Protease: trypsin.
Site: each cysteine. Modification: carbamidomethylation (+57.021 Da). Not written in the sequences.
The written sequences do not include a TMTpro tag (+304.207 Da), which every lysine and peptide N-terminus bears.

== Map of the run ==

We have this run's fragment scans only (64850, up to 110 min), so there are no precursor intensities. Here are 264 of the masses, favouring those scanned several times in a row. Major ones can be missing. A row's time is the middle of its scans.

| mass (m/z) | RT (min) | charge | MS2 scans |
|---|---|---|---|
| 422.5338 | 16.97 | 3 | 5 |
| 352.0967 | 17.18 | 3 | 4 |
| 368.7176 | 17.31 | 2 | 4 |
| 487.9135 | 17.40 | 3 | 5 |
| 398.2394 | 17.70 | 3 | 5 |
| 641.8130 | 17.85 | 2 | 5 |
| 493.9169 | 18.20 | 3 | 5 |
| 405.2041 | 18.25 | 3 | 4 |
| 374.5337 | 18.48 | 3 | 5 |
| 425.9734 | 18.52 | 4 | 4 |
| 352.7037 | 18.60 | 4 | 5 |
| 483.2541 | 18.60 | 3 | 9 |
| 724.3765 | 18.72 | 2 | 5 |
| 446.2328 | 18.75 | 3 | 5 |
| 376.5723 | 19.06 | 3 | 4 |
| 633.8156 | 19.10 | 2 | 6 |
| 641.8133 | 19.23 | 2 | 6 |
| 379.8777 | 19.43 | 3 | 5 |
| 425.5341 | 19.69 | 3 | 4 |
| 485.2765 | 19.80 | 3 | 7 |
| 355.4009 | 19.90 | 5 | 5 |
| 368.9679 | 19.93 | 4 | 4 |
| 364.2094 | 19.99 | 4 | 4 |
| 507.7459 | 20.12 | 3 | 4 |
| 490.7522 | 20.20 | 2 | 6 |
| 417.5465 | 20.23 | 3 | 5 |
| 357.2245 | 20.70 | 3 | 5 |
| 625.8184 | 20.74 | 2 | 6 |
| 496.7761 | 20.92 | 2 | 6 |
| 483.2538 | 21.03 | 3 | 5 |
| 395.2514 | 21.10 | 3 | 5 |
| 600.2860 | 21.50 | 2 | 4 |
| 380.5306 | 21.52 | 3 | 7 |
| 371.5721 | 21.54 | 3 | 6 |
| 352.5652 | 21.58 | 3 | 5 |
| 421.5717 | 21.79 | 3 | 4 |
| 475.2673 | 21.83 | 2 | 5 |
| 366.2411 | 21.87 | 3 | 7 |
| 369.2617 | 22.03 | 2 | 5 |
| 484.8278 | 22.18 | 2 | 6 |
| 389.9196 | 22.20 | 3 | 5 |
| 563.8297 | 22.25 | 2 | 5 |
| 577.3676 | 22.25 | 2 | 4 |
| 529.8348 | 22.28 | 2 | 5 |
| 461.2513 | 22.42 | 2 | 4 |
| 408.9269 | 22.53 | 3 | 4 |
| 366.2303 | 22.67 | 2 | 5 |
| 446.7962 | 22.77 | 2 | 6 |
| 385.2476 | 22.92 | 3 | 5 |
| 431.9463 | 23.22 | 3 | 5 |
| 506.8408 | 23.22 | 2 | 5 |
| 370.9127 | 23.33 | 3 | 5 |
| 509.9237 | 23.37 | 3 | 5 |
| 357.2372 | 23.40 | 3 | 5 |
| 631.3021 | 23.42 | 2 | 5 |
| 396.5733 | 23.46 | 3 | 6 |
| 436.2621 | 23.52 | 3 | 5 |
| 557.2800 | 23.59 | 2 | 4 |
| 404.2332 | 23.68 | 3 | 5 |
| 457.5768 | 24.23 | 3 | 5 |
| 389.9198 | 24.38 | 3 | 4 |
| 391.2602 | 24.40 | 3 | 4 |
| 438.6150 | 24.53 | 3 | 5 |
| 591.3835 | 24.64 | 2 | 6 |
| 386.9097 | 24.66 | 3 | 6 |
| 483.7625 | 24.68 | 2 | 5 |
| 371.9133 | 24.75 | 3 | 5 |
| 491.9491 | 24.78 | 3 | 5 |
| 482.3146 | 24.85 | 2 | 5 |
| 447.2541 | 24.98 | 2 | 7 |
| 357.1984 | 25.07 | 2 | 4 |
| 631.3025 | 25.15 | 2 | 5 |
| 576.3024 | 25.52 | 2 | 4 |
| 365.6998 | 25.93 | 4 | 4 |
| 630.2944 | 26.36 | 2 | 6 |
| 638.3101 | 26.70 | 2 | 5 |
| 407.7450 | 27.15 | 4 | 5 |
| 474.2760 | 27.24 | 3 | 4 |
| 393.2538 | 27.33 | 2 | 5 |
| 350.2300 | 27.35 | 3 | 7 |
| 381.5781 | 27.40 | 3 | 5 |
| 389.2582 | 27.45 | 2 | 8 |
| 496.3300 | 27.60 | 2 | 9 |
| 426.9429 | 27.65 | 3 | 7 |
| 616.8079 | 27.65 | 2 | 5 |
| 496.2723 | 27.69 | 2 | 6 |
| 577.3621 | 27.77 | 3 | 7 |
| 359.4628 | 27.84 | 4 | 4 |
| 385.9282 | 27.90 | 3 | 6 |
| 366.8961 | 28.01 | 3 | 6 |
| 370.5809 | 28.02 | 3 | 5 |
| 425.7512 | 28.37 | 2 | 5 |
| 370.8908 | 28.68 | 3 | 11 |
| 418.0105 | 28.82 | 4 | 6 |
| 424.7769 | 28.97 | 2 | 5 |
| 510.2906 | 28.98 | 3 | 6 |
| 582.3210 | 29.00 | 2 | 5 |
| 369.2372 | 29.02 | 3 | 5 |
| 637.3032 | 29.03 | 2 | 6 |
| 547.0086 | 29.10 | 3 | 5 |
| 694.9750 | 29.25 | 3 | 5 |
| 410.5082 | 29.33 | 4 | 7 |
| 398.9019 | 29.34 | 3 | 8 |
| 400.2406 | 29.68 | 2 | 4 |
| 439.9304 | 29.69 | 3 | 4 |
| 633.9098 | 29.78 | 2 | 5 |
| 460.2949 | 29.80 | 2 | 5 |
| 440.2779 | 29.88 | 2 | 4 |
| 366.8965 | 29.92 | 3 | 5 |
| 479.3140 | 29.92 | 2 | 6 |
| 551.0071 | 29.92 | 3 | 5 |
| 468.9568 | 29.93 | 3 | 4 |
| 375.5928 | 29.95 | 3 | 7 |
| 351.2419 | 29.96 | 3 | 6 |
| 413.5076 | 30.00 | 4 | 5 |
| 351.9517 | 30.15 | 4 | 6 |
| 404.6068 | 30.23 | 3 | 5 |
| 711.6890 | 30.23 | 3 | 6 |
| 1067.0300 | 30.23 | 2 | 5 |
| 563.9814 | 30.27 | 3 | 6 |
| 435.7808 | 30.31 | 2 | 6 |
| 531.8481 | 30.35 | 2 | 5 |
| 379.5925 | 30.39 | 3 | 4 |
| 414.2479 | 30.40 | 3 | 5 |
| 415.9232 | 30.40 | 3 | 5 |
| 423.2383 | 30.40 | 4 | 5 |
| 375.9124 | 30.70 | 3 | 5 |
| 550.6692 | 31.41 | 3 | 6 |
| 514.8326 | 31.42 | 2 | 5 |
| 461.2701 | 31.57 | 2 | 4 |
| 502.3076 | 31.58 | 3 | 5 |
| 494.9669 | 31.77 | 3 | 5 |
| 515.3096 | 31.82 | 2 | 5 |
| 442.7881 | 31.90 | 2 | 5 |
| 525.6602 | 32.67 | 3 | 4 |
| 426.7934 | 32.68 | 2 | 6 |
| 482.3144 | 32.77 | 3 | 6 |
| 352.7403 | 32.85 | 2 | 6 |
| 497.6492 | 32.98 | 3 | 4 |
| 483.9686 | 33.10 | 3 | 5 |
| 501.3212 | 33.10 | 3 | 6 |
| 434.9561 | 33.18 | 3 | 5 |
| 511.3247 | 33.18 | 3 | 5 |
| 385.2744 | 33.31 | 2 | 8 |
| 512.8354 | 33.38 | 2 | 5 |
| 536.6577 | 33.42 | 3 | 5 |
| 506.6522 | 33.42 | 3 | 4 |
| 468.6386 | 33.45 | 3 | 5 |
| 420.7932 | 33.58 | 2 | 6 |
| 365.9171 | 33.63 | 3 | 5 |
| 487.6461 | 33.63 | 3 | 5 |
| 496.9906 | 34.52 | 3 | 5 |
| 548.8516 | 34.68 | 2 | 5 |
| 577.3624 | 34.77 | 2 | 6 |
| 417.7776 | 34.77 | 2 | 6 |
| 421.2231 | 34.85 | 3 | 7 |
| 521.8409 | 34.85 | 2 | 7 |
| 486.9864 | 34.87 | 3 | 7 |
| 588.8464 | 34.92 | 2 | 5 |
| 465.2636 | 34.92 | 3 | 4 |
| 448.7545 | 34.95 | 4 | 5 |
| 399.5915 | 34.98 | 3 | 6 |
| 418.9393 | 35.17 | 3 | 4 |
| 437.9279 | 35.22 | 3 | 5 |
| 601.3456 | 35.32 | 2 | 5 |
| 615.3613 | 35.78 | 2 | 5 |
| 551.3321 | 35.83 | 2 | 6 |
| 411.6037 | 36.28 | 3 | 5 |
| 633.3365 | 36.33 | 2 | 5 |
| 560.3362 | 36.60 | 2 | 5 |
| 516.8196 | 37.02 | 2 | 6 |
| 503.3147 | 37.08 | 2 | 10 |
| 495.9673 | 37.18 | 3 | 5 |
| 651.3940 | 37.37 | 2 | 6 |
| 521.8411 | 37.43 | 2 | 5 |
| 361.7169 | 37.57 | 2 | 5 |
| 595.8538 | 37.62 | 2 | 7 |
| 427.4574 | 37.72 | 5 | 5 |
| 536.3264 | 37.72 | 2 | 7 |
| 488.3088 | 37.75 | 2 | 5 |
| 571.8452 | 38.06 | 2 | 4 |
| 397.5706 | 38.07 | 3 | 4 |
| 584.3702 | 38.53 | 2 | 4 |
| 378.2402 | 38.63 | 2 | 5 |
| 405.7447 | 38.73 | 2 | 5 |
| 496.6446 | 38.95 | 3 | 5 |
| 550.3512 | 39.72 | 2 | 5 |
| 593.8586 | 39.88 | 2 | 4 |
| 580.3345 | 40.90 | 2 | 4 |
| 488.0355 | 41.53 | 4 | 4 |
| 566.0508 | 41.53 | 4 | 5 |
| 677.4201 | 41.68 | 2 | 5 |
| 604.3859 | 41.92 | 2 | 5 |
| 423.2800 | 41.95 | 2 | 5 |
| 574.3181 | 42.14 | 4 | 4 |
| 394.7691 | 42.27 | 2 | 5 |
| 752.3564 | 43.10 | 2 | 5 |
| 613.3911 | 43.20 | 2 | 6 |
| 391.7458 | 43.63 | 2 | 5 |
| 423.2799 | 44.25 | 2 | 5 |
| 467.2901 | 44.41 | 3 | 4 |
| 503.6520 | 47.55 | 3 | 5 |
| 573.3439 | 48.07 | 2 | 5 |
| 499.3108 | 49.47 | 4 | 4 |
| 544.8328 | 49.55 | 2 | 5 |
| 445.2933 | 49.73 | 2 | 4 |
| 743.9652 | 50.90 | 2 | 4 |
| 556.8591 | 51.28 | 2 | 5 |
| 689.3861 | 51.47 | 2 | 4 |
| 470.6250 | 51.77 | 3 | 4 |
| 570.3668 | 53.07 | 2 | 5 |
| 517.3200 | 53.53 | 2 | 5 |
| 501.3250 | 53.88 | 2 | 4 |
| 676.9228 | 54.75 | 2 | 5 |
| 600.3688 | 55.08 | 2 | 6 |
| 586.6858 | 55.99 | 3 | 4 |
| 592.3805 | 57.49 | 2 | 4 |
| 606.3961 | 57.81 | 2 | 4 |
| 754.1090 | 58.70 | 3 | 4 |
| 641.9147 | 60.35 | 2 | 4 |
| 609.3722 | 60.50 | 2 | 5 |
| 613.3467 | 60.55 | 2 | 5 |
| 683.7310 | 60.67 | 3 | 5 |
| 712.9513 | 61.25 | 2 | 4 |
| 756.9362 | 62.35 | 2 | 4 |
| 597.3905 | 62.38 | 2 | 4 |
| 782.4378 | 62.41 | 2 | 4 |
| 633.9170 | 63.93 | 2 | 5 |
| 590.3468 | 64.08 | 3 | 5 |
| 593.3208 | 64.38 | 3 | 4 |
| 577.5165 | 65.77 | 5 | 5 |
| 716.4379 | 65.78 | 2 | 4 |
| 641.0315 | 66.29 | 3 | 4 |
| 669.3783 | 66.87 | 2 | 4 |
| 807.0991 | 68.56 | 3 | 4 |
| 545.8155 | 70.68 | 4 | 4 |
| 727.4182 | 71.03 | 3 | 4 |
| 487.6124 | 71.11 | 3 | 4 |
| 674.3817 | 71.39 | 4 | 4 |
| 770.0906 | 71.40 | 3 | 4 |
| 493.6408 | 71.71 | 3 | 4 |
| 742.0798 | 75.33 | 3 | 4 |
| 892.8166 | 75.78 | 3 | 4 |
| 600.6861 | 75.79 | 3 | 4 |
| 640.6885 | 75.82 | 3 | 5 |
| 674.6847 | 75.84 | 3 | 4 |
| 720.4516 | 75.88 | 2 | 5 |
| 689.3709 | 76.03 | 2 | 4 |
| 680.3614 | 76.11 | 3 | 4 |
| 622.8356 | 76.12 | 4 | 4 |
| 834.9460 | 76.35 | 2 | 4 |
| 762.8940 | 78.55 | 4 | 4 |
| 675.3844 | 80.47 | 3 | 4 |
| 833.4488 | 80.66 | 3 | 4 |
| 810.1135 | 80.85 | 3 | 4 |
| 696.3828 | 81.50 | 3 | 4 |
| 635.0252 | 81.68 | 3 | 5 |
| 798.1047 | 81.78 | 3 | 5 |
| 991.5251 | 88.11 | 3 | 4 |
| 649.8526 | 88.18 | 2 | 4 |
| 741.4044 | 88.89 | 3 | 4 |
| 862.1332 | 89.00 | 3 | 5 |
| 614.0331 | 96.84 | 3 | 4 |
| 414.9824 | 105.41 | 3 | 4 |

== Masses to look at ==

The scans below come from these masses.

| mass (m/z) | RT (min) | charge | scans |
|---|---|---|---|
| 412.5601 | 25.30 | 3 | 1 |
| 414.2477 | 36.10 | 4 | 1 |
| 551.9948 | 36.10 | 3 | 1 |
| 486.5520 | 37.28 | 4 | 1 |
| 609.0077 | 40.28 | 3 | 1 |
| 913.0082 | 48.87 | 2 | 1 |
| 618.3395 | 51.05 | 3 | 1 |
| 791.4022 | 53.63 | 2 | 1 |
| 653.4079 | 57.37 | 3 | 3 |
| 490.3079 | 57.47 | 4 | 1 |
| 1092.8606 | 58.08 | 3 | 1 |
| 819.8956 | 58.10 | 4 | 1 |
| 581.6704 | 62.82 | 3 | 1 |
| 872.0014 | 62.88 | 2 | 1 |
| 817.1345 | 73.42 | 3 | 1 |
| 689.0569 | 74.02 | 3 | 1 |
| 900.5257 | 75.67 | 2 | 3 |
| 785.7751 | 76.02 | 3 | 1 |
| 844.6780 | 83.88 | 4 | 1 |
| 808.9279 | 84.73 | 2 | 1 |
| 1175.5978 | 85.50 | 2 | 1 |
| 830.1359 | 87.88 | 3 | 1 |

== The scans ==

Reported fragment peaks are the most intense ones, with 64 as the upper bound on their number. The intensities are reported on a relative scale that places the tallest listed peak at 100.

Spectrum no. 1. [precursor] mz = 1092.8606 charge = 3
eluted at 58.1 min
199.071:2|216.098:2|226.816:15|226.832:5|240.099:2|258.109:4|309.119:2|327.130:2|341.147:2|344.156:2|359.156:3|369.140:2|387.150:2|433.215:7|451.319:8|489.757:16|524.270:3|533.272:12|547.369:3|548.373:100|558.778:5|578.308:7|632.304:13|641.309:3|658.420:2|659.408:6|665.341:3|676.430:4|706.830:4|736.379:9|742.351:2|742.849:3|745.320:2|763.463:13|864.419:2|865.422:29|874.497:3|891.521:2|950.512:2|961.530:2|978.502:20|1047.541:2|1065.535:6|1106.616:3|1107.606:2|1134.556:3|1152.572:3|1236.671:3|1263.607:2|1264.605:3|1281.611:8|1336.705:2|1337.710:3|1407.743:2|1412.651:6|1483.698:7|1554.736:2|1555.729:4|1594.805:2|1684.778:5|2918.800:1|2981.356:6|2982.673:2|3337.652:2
Annotation:
216.098	internal QS
240.099	internal EQ-H2O
258.109	internal EQ
341.147	internal TEQ-H2O
344.156	internal QSQ
359.156	internal TEQ
387.150	internal AEGE
451.319	y1
548.373	y2
578.308	b3
658.420	y3-H2O
659.408	y3-NH3
665.341	b4
676.430	y3
736.379	b5
763.463	y4
865.422	b6
874.497	y5-NH3
891.521	y5
950.512	a7
961.530	y6-NH3
978.502	b7
1065.535	b8
1106.616	y7
1134.556	b9-H2O
1152.572	b9
1263.607	b10-H2O
1281.611	b10
1336.705	y9
1407.743	y10
1412.651	b11
1483.698	b12
1554.736	b13
1555.729	b13 13C
Potential peptides:
#1 SADSAEISSEMAAEGEATEQSQSQPK, probability 0.99

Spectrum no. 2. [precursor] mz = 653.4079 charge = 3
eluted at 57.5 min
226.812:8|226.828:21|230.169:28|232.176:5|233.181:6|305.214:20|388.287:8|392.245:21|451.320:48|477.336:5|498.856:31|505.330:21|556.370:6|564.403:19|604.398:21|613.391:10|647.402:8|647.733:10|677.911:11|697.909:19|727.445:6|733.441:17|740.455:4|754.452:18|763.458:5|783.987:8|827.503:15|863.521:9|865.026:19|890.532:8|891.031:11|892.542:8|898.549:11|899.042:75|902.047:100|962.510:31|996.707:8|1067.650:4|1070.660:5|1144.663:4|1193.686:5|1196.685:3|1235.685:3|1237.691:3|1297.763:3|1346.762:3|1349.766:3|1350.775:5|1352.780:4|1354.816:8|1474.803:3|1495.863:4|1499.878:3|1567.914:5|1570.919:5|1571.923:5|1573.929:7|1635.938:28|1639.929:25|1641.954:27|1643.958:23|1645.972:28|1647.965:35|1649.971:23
Annotation:
305.214	tag ion
392.245	b1
451.320	y1
477.336	a2
498.856	y3²⁺
505.330	b2
556.370	y4²⁺
564.403	y2
604.398	b3
613.391	y5²⁺
647.402	parent-H2O³⁺
647.733	parent-NH3³⁺
677.911	y6²⁺
697.909	b7²⁺
727.445	y7²⁺
733.441	b4
754.452	b8²⁺
783.987	y8²⁺
962.510	b6
996.707	y3
1354.816	y6
Potential peptides:
#1 SLVENDKLK, probability 0.99

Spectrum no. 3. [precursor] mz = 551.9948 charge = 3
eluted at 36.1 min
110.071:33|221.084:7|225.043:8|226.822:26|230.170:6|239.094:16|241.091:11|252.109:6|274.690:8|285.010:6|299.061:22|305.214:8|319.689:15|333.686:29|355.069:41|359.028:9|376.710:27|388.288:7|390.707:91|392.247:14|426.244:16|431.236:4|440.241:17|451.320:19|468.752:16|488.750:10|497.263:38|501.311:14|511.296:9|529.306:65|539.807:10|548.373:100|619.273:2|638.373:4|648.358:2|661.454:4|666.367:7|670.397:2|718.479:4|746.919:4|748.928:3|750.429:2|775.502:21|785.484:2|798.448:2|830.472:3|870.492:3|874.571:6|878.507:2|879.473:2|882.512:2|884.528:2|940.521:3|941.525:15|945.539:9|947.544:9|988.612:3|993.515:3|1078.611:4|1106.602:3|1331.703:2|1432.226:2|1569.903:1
Annotation:
110.071	imm. H
252.109	internal HN
274.690	y2²⁺
305.214	tag ion
333.686	b3²⁺
390.707	b4²⁺
392.247	b1
431.236	b5-H2O²⁺
440.241	b5²⁺
451.320	y1
468.752	b6²⁺
488.750	b7-NH3²⁺
497.263	b7²⁺
501.311	a2
511.296	b2-H2O
529.306	b2
548.373	y2
638.373	a3
648.358	b3-H2O
661.454	y3
666.367	b3
718.479	y4
775.502	y5
874.571	y6
879.473	b5
988.612	y7
993.515	b7
1078.611	a8
1106.602	b8
Potential peptides:
#1 SHHNVGGLPK, probability 0.99

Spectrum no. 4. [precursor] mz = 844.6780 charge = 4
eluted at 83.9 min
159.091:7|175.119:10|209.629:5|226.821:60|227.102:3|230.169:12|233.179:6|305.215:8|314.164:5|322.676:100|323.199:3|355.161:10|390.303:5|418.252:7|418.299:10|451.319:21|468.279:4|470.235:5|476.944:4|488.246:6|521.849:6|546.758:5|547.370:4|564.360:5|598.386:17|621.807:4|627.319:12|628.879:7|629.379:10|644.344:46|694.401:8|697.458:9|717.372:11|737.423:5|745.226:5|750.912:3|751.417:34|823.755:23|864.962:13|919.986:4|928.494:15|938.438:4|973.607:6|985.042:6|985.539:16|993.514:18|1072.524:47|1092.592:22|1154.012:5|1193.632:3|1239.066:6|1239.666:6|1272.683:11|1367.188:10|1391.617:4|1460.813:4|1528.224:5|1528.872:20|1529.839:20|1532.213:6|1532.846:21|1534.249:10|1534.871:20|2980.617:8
Annotation:
159.091	imm. W
175.119	y1
209.629	y3²⁺
305.215	tag ion
314.164	y5-NH3²⁺
322.676	y5²⁺
355.161	internal PEQ
418.252	y3
468.279	b1
470.235	internal PESR
546.758	y9²⁺
564.360	b5²⁺
627.319	y5-NH3
628.879	b6²⁺
629.379	b6²⁺ 13C
644.344	y5
694.401	b7²⁺
751.417	b8²⁺
919.986	b11-NH3²⁺
928.494	b11²⁺
985.042	b12²⁺
Potential peptides:
#1 YKGLGEMNPEQLWETTMDPESRR, probability 0.99

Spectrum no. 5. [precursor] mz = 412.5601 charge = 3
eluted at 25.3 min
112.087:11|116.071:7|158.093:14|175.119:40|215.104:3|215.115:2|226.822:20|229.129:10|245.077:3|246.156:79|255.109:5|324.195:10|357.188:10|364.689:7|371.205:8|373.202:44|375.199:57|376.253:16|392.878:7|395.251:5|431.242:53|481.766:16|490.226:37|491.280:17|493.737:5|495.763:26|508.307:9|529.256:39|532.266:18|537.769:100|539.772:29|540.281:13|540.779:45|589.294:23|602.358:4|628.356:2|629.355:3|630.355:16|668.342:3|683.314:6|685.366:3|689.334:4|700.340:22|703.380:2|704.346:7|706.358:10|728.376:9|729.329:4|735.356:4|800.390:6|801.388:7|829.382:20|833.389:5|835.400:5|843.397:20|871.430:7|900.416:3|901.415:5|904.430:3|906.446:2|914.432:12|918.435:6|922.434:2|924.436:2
Annotation:
112.087	imm. R-NH3
158.093	y1-NH3
175.119	y1
215.104	internal VD
229.129	y2-NH3
245.077	internal DE
246.156	y2
324.195	b3²⁺
357.188	y3-H2O
364.689	y6-NH3²⁺
371.205	internal DRV
373.202	y6²⁺
375.199	y3
376.253	b1
431.242	b5²⁺
490.226	y4
491.280	b2
495.763	b6²⁺
589.294	y5
630.355	b3-NH3
728.376	y6-NH3
843.397	y7-NH3
Potential peptides:
#1 ADRVDEAR, probability 0.99

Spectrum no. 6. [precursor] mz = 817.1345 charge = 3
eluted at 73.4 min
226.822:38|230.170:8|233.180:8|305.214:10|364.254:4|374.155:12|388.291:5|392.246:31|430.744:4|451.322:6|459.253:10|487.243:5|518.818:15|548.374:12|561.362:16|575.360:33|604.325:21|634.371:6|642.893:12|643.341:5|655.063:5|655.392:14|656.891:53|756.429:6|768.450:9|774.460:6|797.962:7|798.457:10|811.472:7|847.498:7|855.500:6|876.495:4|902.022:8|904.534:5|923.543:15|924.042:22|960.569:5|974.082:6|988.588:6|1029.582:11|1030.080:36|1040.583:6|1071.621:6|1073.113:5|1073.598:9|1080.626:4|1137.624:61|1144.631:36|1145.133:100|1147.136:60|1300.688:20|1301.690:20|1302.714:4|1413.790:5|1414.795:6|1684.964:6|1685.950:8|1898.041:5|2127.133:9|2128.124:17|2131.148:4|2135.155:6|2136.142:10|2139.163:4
Annotation:
305.214	tag ion
364.254	a1
374.155	y3
392.246	b1
487.243	y4
518.818	b4²⁺
575.360	b5²⁺
604.325	b3
643.341	y5
656.891	b6²⁺
756.429	y6
797.962	b9²⁺
798.457	b9²⁺ 13C
811.472	parent-NH3³⁺
847.498	b10²⁺
855.500	y7
923.543	y13²⁺
924.042	y13²⁺ 13C
1029.582	y15²⁺
1040.583	y9
1137.624	y10
1300.688	y11
1301.690	y11 13C
1413.790	y12
1414.795	y12 13C
Potential peptides:
#1 SPDKIYPGQVLRIPEE, probability 0.99

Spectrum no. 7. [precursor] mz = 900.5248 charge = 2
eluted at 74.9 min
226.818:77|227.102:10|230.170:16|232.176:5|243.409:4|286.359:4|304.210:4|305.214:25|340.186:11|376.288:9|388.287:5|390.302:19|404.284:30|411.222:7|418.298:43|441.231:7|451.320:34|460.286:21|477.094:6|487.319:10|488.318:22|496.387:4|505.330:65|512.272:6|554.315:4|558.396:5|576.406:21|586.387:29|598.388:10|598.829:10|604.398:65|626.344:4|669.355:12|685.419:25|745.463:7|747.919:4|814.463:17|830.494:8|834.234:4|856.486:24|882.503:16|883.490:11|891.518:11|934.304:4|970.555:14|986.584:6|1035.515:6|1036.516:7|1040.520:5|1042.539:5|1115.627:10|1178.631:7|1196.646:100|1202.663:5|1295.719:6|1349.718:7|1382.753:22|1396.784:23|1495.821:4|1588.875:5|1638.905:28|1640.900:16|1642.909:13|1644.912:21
Annotation:
227.102	internal PE
305.214	tag ion
390.302	a1
418.298	b1
451.320	y1
487.319	b2-H2O
505.330	b2
576.406	a3
586.387	b3-H2O
598.388	y2
598.829	y8²⁺
604.398	b3
685.419	y3
814.463	y4
830.494	b5
891.518	parent-H2O²⁺
970.555	y6
986.584	b7
1115.627	b8
1178.631	y8-H2O
1196.646	y8
1202.663	b9
1295.719	y9
1349.718	b10
1382.753	y10
Potential peptides:
#1 ISVPEGVESFK, probability 0.99

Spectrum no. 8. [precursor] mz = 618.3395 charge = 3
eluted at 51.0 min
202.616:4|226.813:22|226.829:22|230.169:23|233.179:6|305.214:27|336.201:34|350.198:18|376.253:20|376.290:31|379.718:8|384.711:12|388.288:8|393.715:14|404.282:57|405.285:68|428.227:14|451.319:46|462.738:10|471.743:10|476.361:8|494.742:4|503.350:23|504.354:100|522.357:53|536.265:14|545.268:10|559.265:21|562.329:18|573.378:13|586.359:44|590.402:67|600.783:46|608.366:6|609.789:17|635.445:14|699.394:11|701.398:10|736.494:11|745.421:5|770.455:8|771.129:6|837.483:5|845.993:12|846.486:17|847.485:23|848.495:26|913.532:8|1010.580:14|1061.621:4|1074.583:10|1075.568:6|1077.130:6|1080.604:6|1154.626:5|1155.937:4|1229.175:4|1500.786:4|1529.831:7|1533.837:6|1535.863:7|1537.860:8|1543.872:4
Annotation:
305.214	tag ion
350.198	b3²⁺
376.253	b1
384.711	b4-H2O²⁺
393.715	b4²⁺
451.319	y1
494.742	b6²⁺
522.357	y2
559.265	b7²⁺
562.329	b2
600.783	b8-H2O²⁺
609.789	b8²⁺
635.445	y3
699.394	b3
736.494	y4
848.495	y5-NH3
1154.626	y8
Potential peptides:
#1 AWHSS[+27.9949]SETIAK, probability 0.45
#2 AWHSSS[+27.9949]ETIAK, probability 0.40
The site of the modification is ambiguous.

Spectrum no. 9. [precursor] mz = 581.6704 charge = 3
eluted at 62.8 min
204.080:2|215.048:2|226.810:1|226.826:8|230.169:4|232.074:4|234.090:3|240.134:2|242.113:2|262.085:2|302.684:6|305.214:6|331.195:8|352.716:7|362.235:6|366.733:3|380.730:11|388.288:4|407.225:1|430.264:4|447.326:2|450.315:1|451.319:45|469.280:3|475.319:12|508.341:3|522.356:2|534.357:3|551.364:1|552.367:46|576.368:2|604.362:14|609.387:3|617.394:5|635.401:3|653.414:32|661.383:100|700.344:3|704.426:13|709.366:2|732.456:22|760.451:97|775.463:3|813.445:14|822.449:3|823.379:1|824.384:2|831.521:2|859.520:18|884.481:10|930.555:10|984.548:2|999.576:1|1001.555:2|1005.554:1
Annotation:
204.080	internal AC-CO
232.074	internal AC
234.090	internal CT-CO
262.085	internal CT
305.214	tag ion
362.235	b1
407.225	y4²⁺
447.326	a2
451.319	y1
475.319	b2
534.357	y2-H2O
552.367	y2
576.368	a3
604.362	b3
635.401	y3-H2O
653.414	y3
661.383	b4
732.456	a5
760.451	b5
813.445	y4
831.521	a6
859.520	b6
884.481	y5
930.555	b7
Potential peptides:
#1 GLEGVVACTTK, probability 0.99

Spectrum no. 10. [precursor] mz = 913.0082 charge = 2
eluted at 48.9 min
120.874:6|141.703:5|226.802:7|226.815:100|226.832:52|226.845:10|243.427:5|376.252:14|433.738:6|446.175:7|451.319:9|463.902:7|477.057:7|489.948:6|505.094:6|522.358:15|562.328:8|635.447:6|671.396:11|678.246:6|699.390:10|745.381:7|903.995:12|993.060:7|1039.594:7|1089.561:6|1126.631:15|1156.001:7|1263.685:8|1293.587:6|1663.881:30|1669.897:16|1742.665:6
Annotation:
376.252	b1
451.319	y1
522.358	y2
562.328	b2
635.447	y3
671.396	a3
699.390	b3
903.995	parent-H2O²⁺
1039.594	y7
1126.631	y8
1263.685	y9
Potential peptides:
#1 AWHSSSETIAK, probability 0.99

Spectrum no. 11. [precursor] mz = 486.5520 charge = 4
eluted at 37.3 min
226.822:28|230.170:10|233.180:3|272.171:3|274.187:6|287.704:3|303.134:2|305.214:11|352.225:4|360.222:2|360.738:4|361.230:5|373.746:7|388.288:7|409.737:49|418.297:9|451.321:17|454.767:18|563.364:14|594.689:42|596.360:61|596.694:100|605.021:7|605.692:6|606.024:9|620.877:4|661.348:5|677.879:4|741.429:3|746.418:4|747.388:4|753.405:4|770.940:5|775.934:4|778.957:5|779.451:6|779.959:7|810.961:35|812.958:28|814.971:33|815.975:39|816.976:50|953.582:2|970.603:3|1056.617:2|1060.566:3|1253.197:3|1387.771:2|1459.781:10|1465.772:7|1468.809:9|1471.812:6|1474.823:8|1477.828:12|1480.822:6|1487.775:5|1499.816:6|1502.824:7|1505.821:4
Annotation:
287.704	b2²⁺
305.214	tag ion
352.225	b3²⁺
409.737	b4²⁺
418.297	b1
451.321	y1
563.364	y4²⁺
620.877	y5²⁺
1060.566	b6
Potential peptides:
#1 LREDQNKK, probability 0.90

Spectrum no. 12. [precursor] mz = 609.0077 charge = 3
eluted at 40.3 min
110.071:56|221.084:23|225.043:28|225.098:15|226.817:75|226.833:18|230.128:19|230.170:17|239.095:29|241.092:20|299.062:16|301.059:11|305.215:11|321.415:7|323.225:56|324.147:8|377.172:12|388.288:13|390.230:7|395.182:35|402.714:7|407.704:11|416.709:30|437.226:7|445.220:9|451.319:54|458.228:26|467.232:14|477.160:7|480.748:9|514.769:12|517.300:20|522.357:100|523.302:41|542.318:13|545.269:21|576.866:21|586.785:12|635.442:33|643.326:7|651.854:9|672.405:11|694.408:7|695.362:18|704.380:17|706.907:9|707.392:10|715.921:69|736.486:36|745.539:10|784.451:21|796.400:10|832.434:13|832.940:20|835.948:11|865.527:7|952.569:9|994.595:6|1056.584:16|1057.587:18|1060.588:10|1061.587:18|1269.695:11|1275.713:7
Same neutral mass as scan 10, at another charge, but 9 min earlier. Shared peaks include that scan's y1, y2 and y3.
Annotation:
110.071	imm. H
305.215	tag ion
437.226	b5²⁺
451.319	y1
480.748	b6²⁺
522.357	y2
545.269	b7²⁺
586.785	b8-H2O²⁺
635.442	y3
643.326	b9-H2O²⁺
736.486	y4
865.527	y5
952.569	y6
Potential peptides:
#1 AWHSSSETIAK, probability 0.99

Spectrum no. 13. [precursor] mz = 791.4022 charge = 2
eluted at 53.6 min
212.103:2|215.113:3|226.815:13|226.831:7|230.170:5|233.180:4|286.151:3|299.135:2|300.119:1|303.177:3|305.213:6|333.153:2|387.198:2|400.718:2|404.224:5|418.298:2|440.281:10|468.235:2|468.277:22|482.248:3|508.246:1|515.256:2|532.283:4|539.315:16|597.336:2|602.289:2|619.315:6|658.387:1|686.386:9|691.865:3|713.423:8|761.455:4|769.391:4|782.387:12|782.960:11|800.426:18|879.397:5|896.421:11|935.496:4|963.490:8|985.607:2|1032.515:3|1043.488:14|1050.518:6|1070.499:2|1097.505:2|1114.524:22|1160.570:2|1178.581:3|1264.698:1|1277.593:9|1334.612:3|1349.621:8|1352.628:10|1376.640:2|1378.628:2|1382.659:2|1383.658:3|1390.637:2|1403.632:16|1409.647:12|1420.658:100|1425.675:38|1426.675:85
Annotation:
215.113	y2-NH3
286.151	y3-NH3
303.177	y3
305.213	tag ion
333.153	internal AFN
387.198	y4-NH3
404.224	y4
440.281	a1
468.277	b1
515.256	y5-NH3
532.283	y5
539.315	b2
602.289	y6-NH3
619.315	y6
658.387	a3
686.386	b3
800.426	b4
879.397	y8-NH3
896.421	y8
935.496	a5
963.490	b5
1032.515	b6-H2O
1043.488	y9
1050.518	b6
1097.505	y10-NH3
1114.524	y10
1160.570	b7-H2O
1178.581	b7
Potential peptides:
#1 YAFNYSQTAGR, probability 0.99

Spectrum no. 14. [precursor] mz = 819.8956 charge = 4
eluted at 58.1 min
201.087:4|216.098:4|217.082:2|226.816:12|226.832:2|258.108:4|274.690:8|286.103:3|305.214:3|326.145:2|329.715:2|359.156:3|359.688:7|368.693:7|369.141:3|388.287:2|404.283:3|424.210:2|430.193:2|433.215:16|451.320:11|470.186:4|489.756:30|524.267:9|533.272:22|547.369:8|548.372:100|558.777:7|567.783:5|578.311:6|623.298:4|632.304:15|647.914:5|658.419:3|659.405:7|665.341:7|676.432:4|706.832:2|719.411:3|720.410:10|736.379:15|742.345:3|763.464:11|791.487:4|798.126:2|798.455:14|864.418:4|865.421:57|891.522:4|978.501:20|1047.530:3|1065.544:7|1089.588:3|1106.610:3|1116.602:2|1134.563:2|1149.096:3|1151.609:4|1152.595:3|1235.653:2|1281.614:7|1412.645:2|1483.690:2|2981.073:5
Same neutral mass as scan 1, in a different charge state and at about the same time. Recurring here: scan 1's b11, b12, y1, y2, y3, y4, y5 and y7.
Annotation:
201.087	internal AE
216.098	internal QS
217.082	internal SE
258.108	internal EQ
274.690	y2²⁺
305.214	tag ion
359.156	internal TEQ
430.193	internal ATEQ
451.320	y1
548.372	y2
578.311	b3
658.419	y3-H2O
659.405	y3-NH3
665.341	b4
676.432	y3
736.379	b5
763.464	y4
865.421	b6
891.522	y5
978.501	b7
1047.530	b8-H2O
1065.544	b8
1089.588	y7-NH3
1106.610	y7
1134.563	b9-H2O
1235.653	y8
1281.614	b10
1412.645	b11
1483.690	b12
Potential peptides:
#1 SADSAEISSEMAAEGEATEQSQSQPK, probability 0.99

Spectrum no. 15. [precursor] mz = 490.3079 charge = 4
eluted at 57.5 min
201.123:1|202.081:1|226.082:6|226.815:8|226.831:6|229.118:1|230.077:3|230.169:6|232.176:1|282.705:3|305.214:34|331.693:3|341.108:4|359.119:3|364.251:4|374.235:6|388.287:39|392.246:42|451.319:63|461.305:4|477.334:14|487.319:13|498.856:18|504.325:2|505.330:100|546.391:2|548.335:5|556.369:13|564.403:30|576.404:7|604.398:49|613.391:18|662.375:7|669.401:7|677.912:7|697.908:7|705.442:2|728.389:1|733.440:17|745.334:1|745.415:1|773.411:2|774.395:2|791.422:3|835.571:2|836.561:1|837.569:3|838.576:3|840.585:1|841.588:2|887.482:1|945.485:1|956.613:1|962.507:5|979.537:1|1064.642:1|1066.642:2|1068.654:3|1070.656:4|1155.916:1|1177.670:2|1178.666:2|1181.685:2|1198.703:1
Same neutral mass as scan 2, at another charge and at about the same time. Recurring here: scan 2's b6, b7²⁺, y1, y2, y3²⁺, y4²⁺, y5²⁺ and y6²⁺.
Annotation:
201.123	internal VE-CO
202.081	internal ND-CO
229.118	internal VE
230.077	internal ND
282.705	y2²⁺
305.214	tag ion
341.108	internal END-H2O
359.119	internal END
364.251	a1
392.246	b1
451.319	y1
477.334	a2
487.319	b2-H2O
498.856	y3²⁺
505.330	b2
546.391	y2-H2O
548.335	internal DK
556.369	y4²⁺
564.403	y2
576.404	a3
604.398	b3
613.391	y5²⁺
662.375	internal NDK
669.401	y6-NH3²⁺
677.912	y6²⁺
697.908	b7²⁺
705.442	a4
733.440	b4
791.422	internal ENDK
945.485	b6-NH3
962.507	b6
Potential peptides:
#1 SLVENDKLK, probability 0.99

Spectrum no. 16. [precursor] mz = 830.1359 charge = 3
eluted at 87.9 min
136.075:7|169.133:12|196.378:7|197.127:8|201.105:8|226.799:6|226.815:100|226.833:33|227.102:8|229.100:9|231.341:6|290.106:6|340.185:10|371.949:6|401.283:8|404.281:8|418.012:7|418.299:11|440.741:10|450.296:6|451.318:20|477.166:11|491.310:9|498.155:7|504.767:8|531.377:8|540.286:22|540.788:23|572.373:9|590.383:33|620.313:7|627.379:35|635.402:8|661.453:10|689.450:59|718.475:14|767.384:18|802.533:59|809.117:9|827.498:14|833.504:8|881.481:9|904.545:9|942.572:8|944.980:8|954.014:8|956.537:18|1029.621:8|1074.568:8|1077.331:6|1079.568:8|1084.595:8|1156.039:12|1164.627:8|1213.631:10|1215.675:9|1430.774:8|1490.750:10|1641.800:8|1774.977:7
Annotation:
136.075	imm. Y
340.185	internal LPE
401.283	y3
404.281	b1
491.310	b2
572.373	b3-H2O
590.383	b3
627.379	y5
661.453	a4
689.450	b4
802.533	b5
827.498	y7
956.537	y8
1084.595	y9
1213.631	y10
1490.750	y12
Potential peptides:
#1 VSVVIPVYNEQESLPELIR, probability 0.99

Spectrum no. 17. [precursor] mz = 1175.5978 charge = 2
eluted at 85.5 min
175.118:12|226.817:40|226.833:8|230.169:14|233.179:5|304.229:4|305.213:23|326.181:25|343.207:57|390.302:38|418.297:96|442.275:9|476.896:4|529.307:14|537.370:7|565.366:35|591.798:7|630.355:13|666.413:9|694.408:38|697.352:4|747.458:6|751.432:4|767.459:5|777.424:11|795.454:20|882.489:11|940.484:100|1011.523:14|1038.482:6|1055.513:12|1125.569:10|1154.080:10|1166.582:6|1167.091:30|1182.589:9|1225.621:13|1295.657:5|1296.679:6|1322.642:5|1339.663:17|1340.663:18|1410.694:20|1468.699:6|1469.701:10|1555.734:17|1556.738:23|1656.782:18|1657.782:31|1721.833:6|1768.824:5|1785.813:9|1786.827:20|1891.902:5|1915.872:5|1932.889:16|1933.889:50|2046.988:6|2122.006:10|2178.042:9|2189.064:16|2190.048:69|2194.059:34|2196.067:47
Annotation:
175.118	y1
305.213	tag ion
326.181	y3-NH3
343.207	y3
390.302	a1
418.297	b1
442.275	y4
529.307	y5
537.370	a2
565.366	b2
630.355	y6
666.413	a3
694.408	b3
767.459	a4
777.424	y7
795.454	b4
882.489	b5
940.484	y8
1011.523	b6
1038.482	y9-NH3
1055.513	y9
1125.569	b7
1166.582	parent-H2O²⁺
1167.091	parent-NH3²⁺
1182.589	b8
1225.621	y11
1322.642	y12-NH3
1339.663	y12
1340.663	y12 13C
1410.694	b10
1468.699	y13
1469.701	y13 13C
1555.734	y14
1556.738	b11-NH3
1656.782	y15
1657.782	y15 13C
1785.813	y16
1786.827	y16 13C
1891.902	b14-NH3
1915.872	y17-NH3
1932.889	y17
Potential peptides:
#1 LFETSENGLDYFTSVPAR, probability 0.99

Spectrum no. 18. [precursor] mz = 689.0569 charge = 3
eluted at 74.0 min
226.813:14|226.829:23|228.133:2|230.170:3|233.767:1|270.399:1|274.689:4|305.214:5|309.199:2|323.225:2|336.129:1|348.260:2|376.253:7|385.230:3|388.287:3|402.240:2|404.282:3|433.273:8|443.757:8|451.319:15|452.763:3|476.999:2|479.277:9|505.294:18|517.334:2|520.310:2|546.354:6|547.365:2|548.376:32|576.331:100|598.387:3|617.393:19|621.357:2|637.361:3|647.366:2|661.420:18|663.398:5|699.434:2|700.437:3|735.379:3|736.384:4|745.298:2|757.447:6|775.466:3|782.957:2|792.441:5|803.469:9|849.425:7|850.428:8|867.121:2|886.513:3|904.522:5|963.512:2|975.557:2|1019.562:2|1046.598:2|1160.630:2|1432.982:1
Annotation:
274.689	y2²⁺
305.214	tag ion
433.273	b1
451.319	y1
546.354	b2
548.376	y2
617.393	b3
663.398	y3
792.441	y4
803.469	b4
886.513	b5-H2O
904.522	b5
975.557	b6
1019.562	y6
1046.598	b7
1160.630	b8
Potential peptides:
#1 QIAWTAANLEDPK, probability 0.99

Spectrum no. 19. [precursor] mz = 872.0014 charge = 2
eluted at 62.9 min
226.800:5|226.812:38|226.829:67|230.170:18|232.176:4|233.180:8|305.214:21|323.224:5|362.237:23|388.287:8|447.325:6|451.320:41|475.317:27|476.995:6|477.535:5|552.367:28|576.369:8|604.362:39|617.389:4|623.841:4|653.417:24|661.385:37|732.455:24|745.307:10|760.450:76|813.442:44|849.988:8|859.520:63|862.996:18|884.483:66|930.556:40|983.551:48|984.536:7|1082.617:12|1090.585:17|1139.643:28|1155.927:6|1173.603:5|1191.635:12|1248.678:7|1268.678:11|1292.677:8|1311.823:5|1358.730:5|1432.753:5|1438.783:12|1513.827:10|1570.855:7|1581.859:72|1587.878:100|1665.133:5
The same neutral mass as scan 9, at another charge and at about the same time. The peaks in common include scan 9's b5, b6, b7, y1, y2, y3, y4 and y5.
Annotation:
305.214	tag ion
362.237	b1
447.325	a2
451.320	y1
475.317	b2
552.367	y2
576.369	a3
604.362	b3
653.417	y3
661.385	b4
732.455	a5
760.450	b5
813.442	y4
859.520	b6
862.996	parent-H2O²⁺
884.483	y5
930.556	b7
983.551	y6
1082.617	y7
1090.585	b8
1139.643	y8
1191.635	b9
1268.678	y9
1292.677	b10
Potential peptides:
#1 GLEGVVACTTK, probability 0.99

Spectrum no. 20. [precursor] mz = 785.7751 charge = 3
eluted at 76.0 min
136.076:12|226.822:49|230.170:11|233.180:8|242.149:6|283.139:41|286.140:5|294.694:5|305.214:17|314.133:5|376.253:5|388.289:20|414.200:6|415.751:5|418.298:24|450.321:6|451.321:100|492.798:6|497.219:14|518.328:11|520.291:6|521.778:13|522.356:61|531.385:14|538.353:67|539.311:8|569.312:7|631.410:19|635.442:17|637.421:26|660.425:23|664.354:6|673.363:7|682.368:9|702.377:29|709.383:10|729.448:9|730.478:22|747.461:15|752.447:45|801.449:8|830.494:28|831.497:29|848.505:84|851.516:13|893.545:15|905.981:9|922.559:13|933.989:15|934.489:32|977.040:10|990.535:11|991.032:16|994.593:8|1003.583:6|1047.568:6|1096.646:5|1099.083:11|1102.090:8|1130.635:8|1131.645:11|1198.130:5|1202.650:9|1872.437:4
Annotation:
242.149	internal AAV
283.139	internal PGQ
286.140	internal STP
305.214	tag ion
418.298	b1
451.321	y1
531.385	b2
538.353	y2
539.311	y8-NH3²⁺
637.421	y3
660.425	b3
729.448	b4-H2O
747.461	b4
752.447	y4
830.494	b5-H2O
831.497	b5-H2O 13C
848.505	b5
851.516	y5
922.559	y6
1130.635	b8
1131.645	b8 13C
Potential peptides:
#1 ILESTPGQMTAAVDVSK, probability 0.99

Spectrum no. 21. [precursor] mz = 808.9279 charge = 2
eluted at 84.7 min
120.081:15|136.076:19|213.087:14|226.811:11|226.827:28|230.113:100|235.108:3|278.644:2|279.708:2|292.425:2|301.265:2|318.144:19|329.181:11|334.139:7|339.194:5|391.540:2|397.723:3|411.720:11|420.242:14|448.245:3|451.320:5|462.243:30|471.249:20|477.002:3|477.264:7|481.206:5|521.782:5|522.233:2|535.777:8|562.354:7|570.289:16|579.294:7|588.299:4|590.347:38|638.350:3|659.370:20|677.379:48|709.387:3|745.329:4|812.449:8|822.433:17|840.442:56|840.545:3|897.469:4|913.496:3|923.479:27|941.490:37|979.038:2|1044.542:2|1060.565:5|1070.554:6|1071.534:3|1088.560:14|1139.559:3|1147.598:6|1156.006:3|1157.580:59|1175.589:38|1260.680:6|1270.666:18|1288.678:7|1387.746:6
Annotation:
120.081	imm. F
136.076	imm. Y
213.087	y2-NH3
230.113	y2
235.108	internal FS
329.181	y3
420.242	b1
477.264	b2
562.354	a3
590.347	b3
659.370	b4-H2O
677.379	b4
812.449	a5
822.433	b5-H2O
840.442	b5
913.496	a6
923.479	b6-H2O
941.490	b6
1060.565	a7
1070.554	b7-H2O
1088.560	b7
1147.598	a8
1157.580	b8-H2O
1175.589	b8
1260.680	a9
1270.666	b9-H2O
1288.678	b9
1387.746	b10
Potential peptides:
#1 DGISYTFSIVPN, probability 0.99

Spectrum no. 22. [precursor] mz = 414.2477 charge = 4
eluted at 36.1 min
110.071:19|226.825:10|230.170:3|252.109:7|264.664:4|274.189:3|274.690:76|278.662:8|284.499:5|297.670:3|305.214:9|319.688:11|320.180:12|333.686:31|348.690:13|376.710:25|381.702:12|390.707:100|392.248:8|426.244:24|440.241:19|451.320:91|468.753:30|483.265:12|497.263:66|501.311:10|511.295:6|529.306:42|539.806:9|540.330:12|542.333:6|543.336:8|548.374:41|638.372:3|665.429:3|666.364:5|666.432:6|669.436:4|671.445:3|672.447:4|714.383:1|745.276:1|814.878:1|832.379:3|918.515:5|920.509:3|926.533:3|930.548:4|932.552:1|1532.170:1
Same neutral mass as scan 3, in a different charge state and at about the same time. Recurring here: scan 3's b3²⁺, b4²⁺, b5²⁺, b6²⁺, b7²⁺, y1, y2 and y2²⁺.
Annotation:
110.071	imm. H
252.109	internal HN
274.690	y2²⁺
305.214	tag ion
333.686	b3²⁺
381.702	b4-H2O²⁺
390.707	b4²⁺
392.248	b1
440.241	b5²⁺
451.320	y1
468.753	b6²⁺
497.263	b7²⁺
501.311	a2
511.295	b2-H2O
529.306	b2
548.374	y2
638.372	a3
666.364	b3
Potential peptides:
#1 SHHNVGGLPK, probability 0.99

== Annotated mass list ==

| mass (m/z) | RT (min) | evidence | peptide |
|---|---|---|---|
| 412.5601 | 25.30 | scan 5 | ADRVDEAR |
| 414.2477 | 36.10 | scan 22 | SHHNVGGLPK |
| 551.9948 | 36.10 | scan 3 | SHHNVGGLPK |
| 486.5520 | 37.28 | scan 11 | LREDQNKK |
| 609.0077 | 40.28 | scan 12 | AWHSSSETIAK |
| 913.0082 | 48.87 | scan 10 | AWHSSSETIAK |
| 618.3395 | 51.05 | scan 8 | AWHSS[+27.9949]SETIAK (site uncertain) |
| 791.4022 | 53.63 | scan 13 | YAFNYSQTAGR |
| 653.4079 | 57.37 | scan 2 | SLVENDKLK |
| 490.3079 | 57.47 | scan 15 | SLVENDKLK |
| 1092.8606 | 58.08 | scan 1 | SADSAEISSEMAAEGEATEQSQSQPK |
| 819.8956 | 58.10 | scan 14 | SADSAEISSEMAAEGEATEQSQSQPK |
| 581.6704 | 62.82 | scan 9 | GLEGVVACTTK |
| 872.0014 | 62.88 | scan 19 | GLEGVVACTTK |
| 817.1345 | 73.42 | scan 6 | SPDKIYPGQVLRIPEE |
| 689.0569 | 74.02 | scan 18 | QIAWTAANLEDPK |
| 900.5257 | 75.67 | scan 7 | ISVPEGVESFK |
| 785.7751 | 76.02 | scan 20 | ILESTPGQMTAAVDVSK |
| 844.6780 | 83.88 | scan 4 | YKGLGEMNPEQLWETTMDPESRR |
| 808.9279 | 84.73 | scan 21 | DGISYTFSIVPN |
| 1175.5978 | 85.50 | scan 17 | LFETSENGLDYFTSVPAR |
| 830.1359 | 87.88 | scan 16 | VSVVIPVYNEQESLPELIR |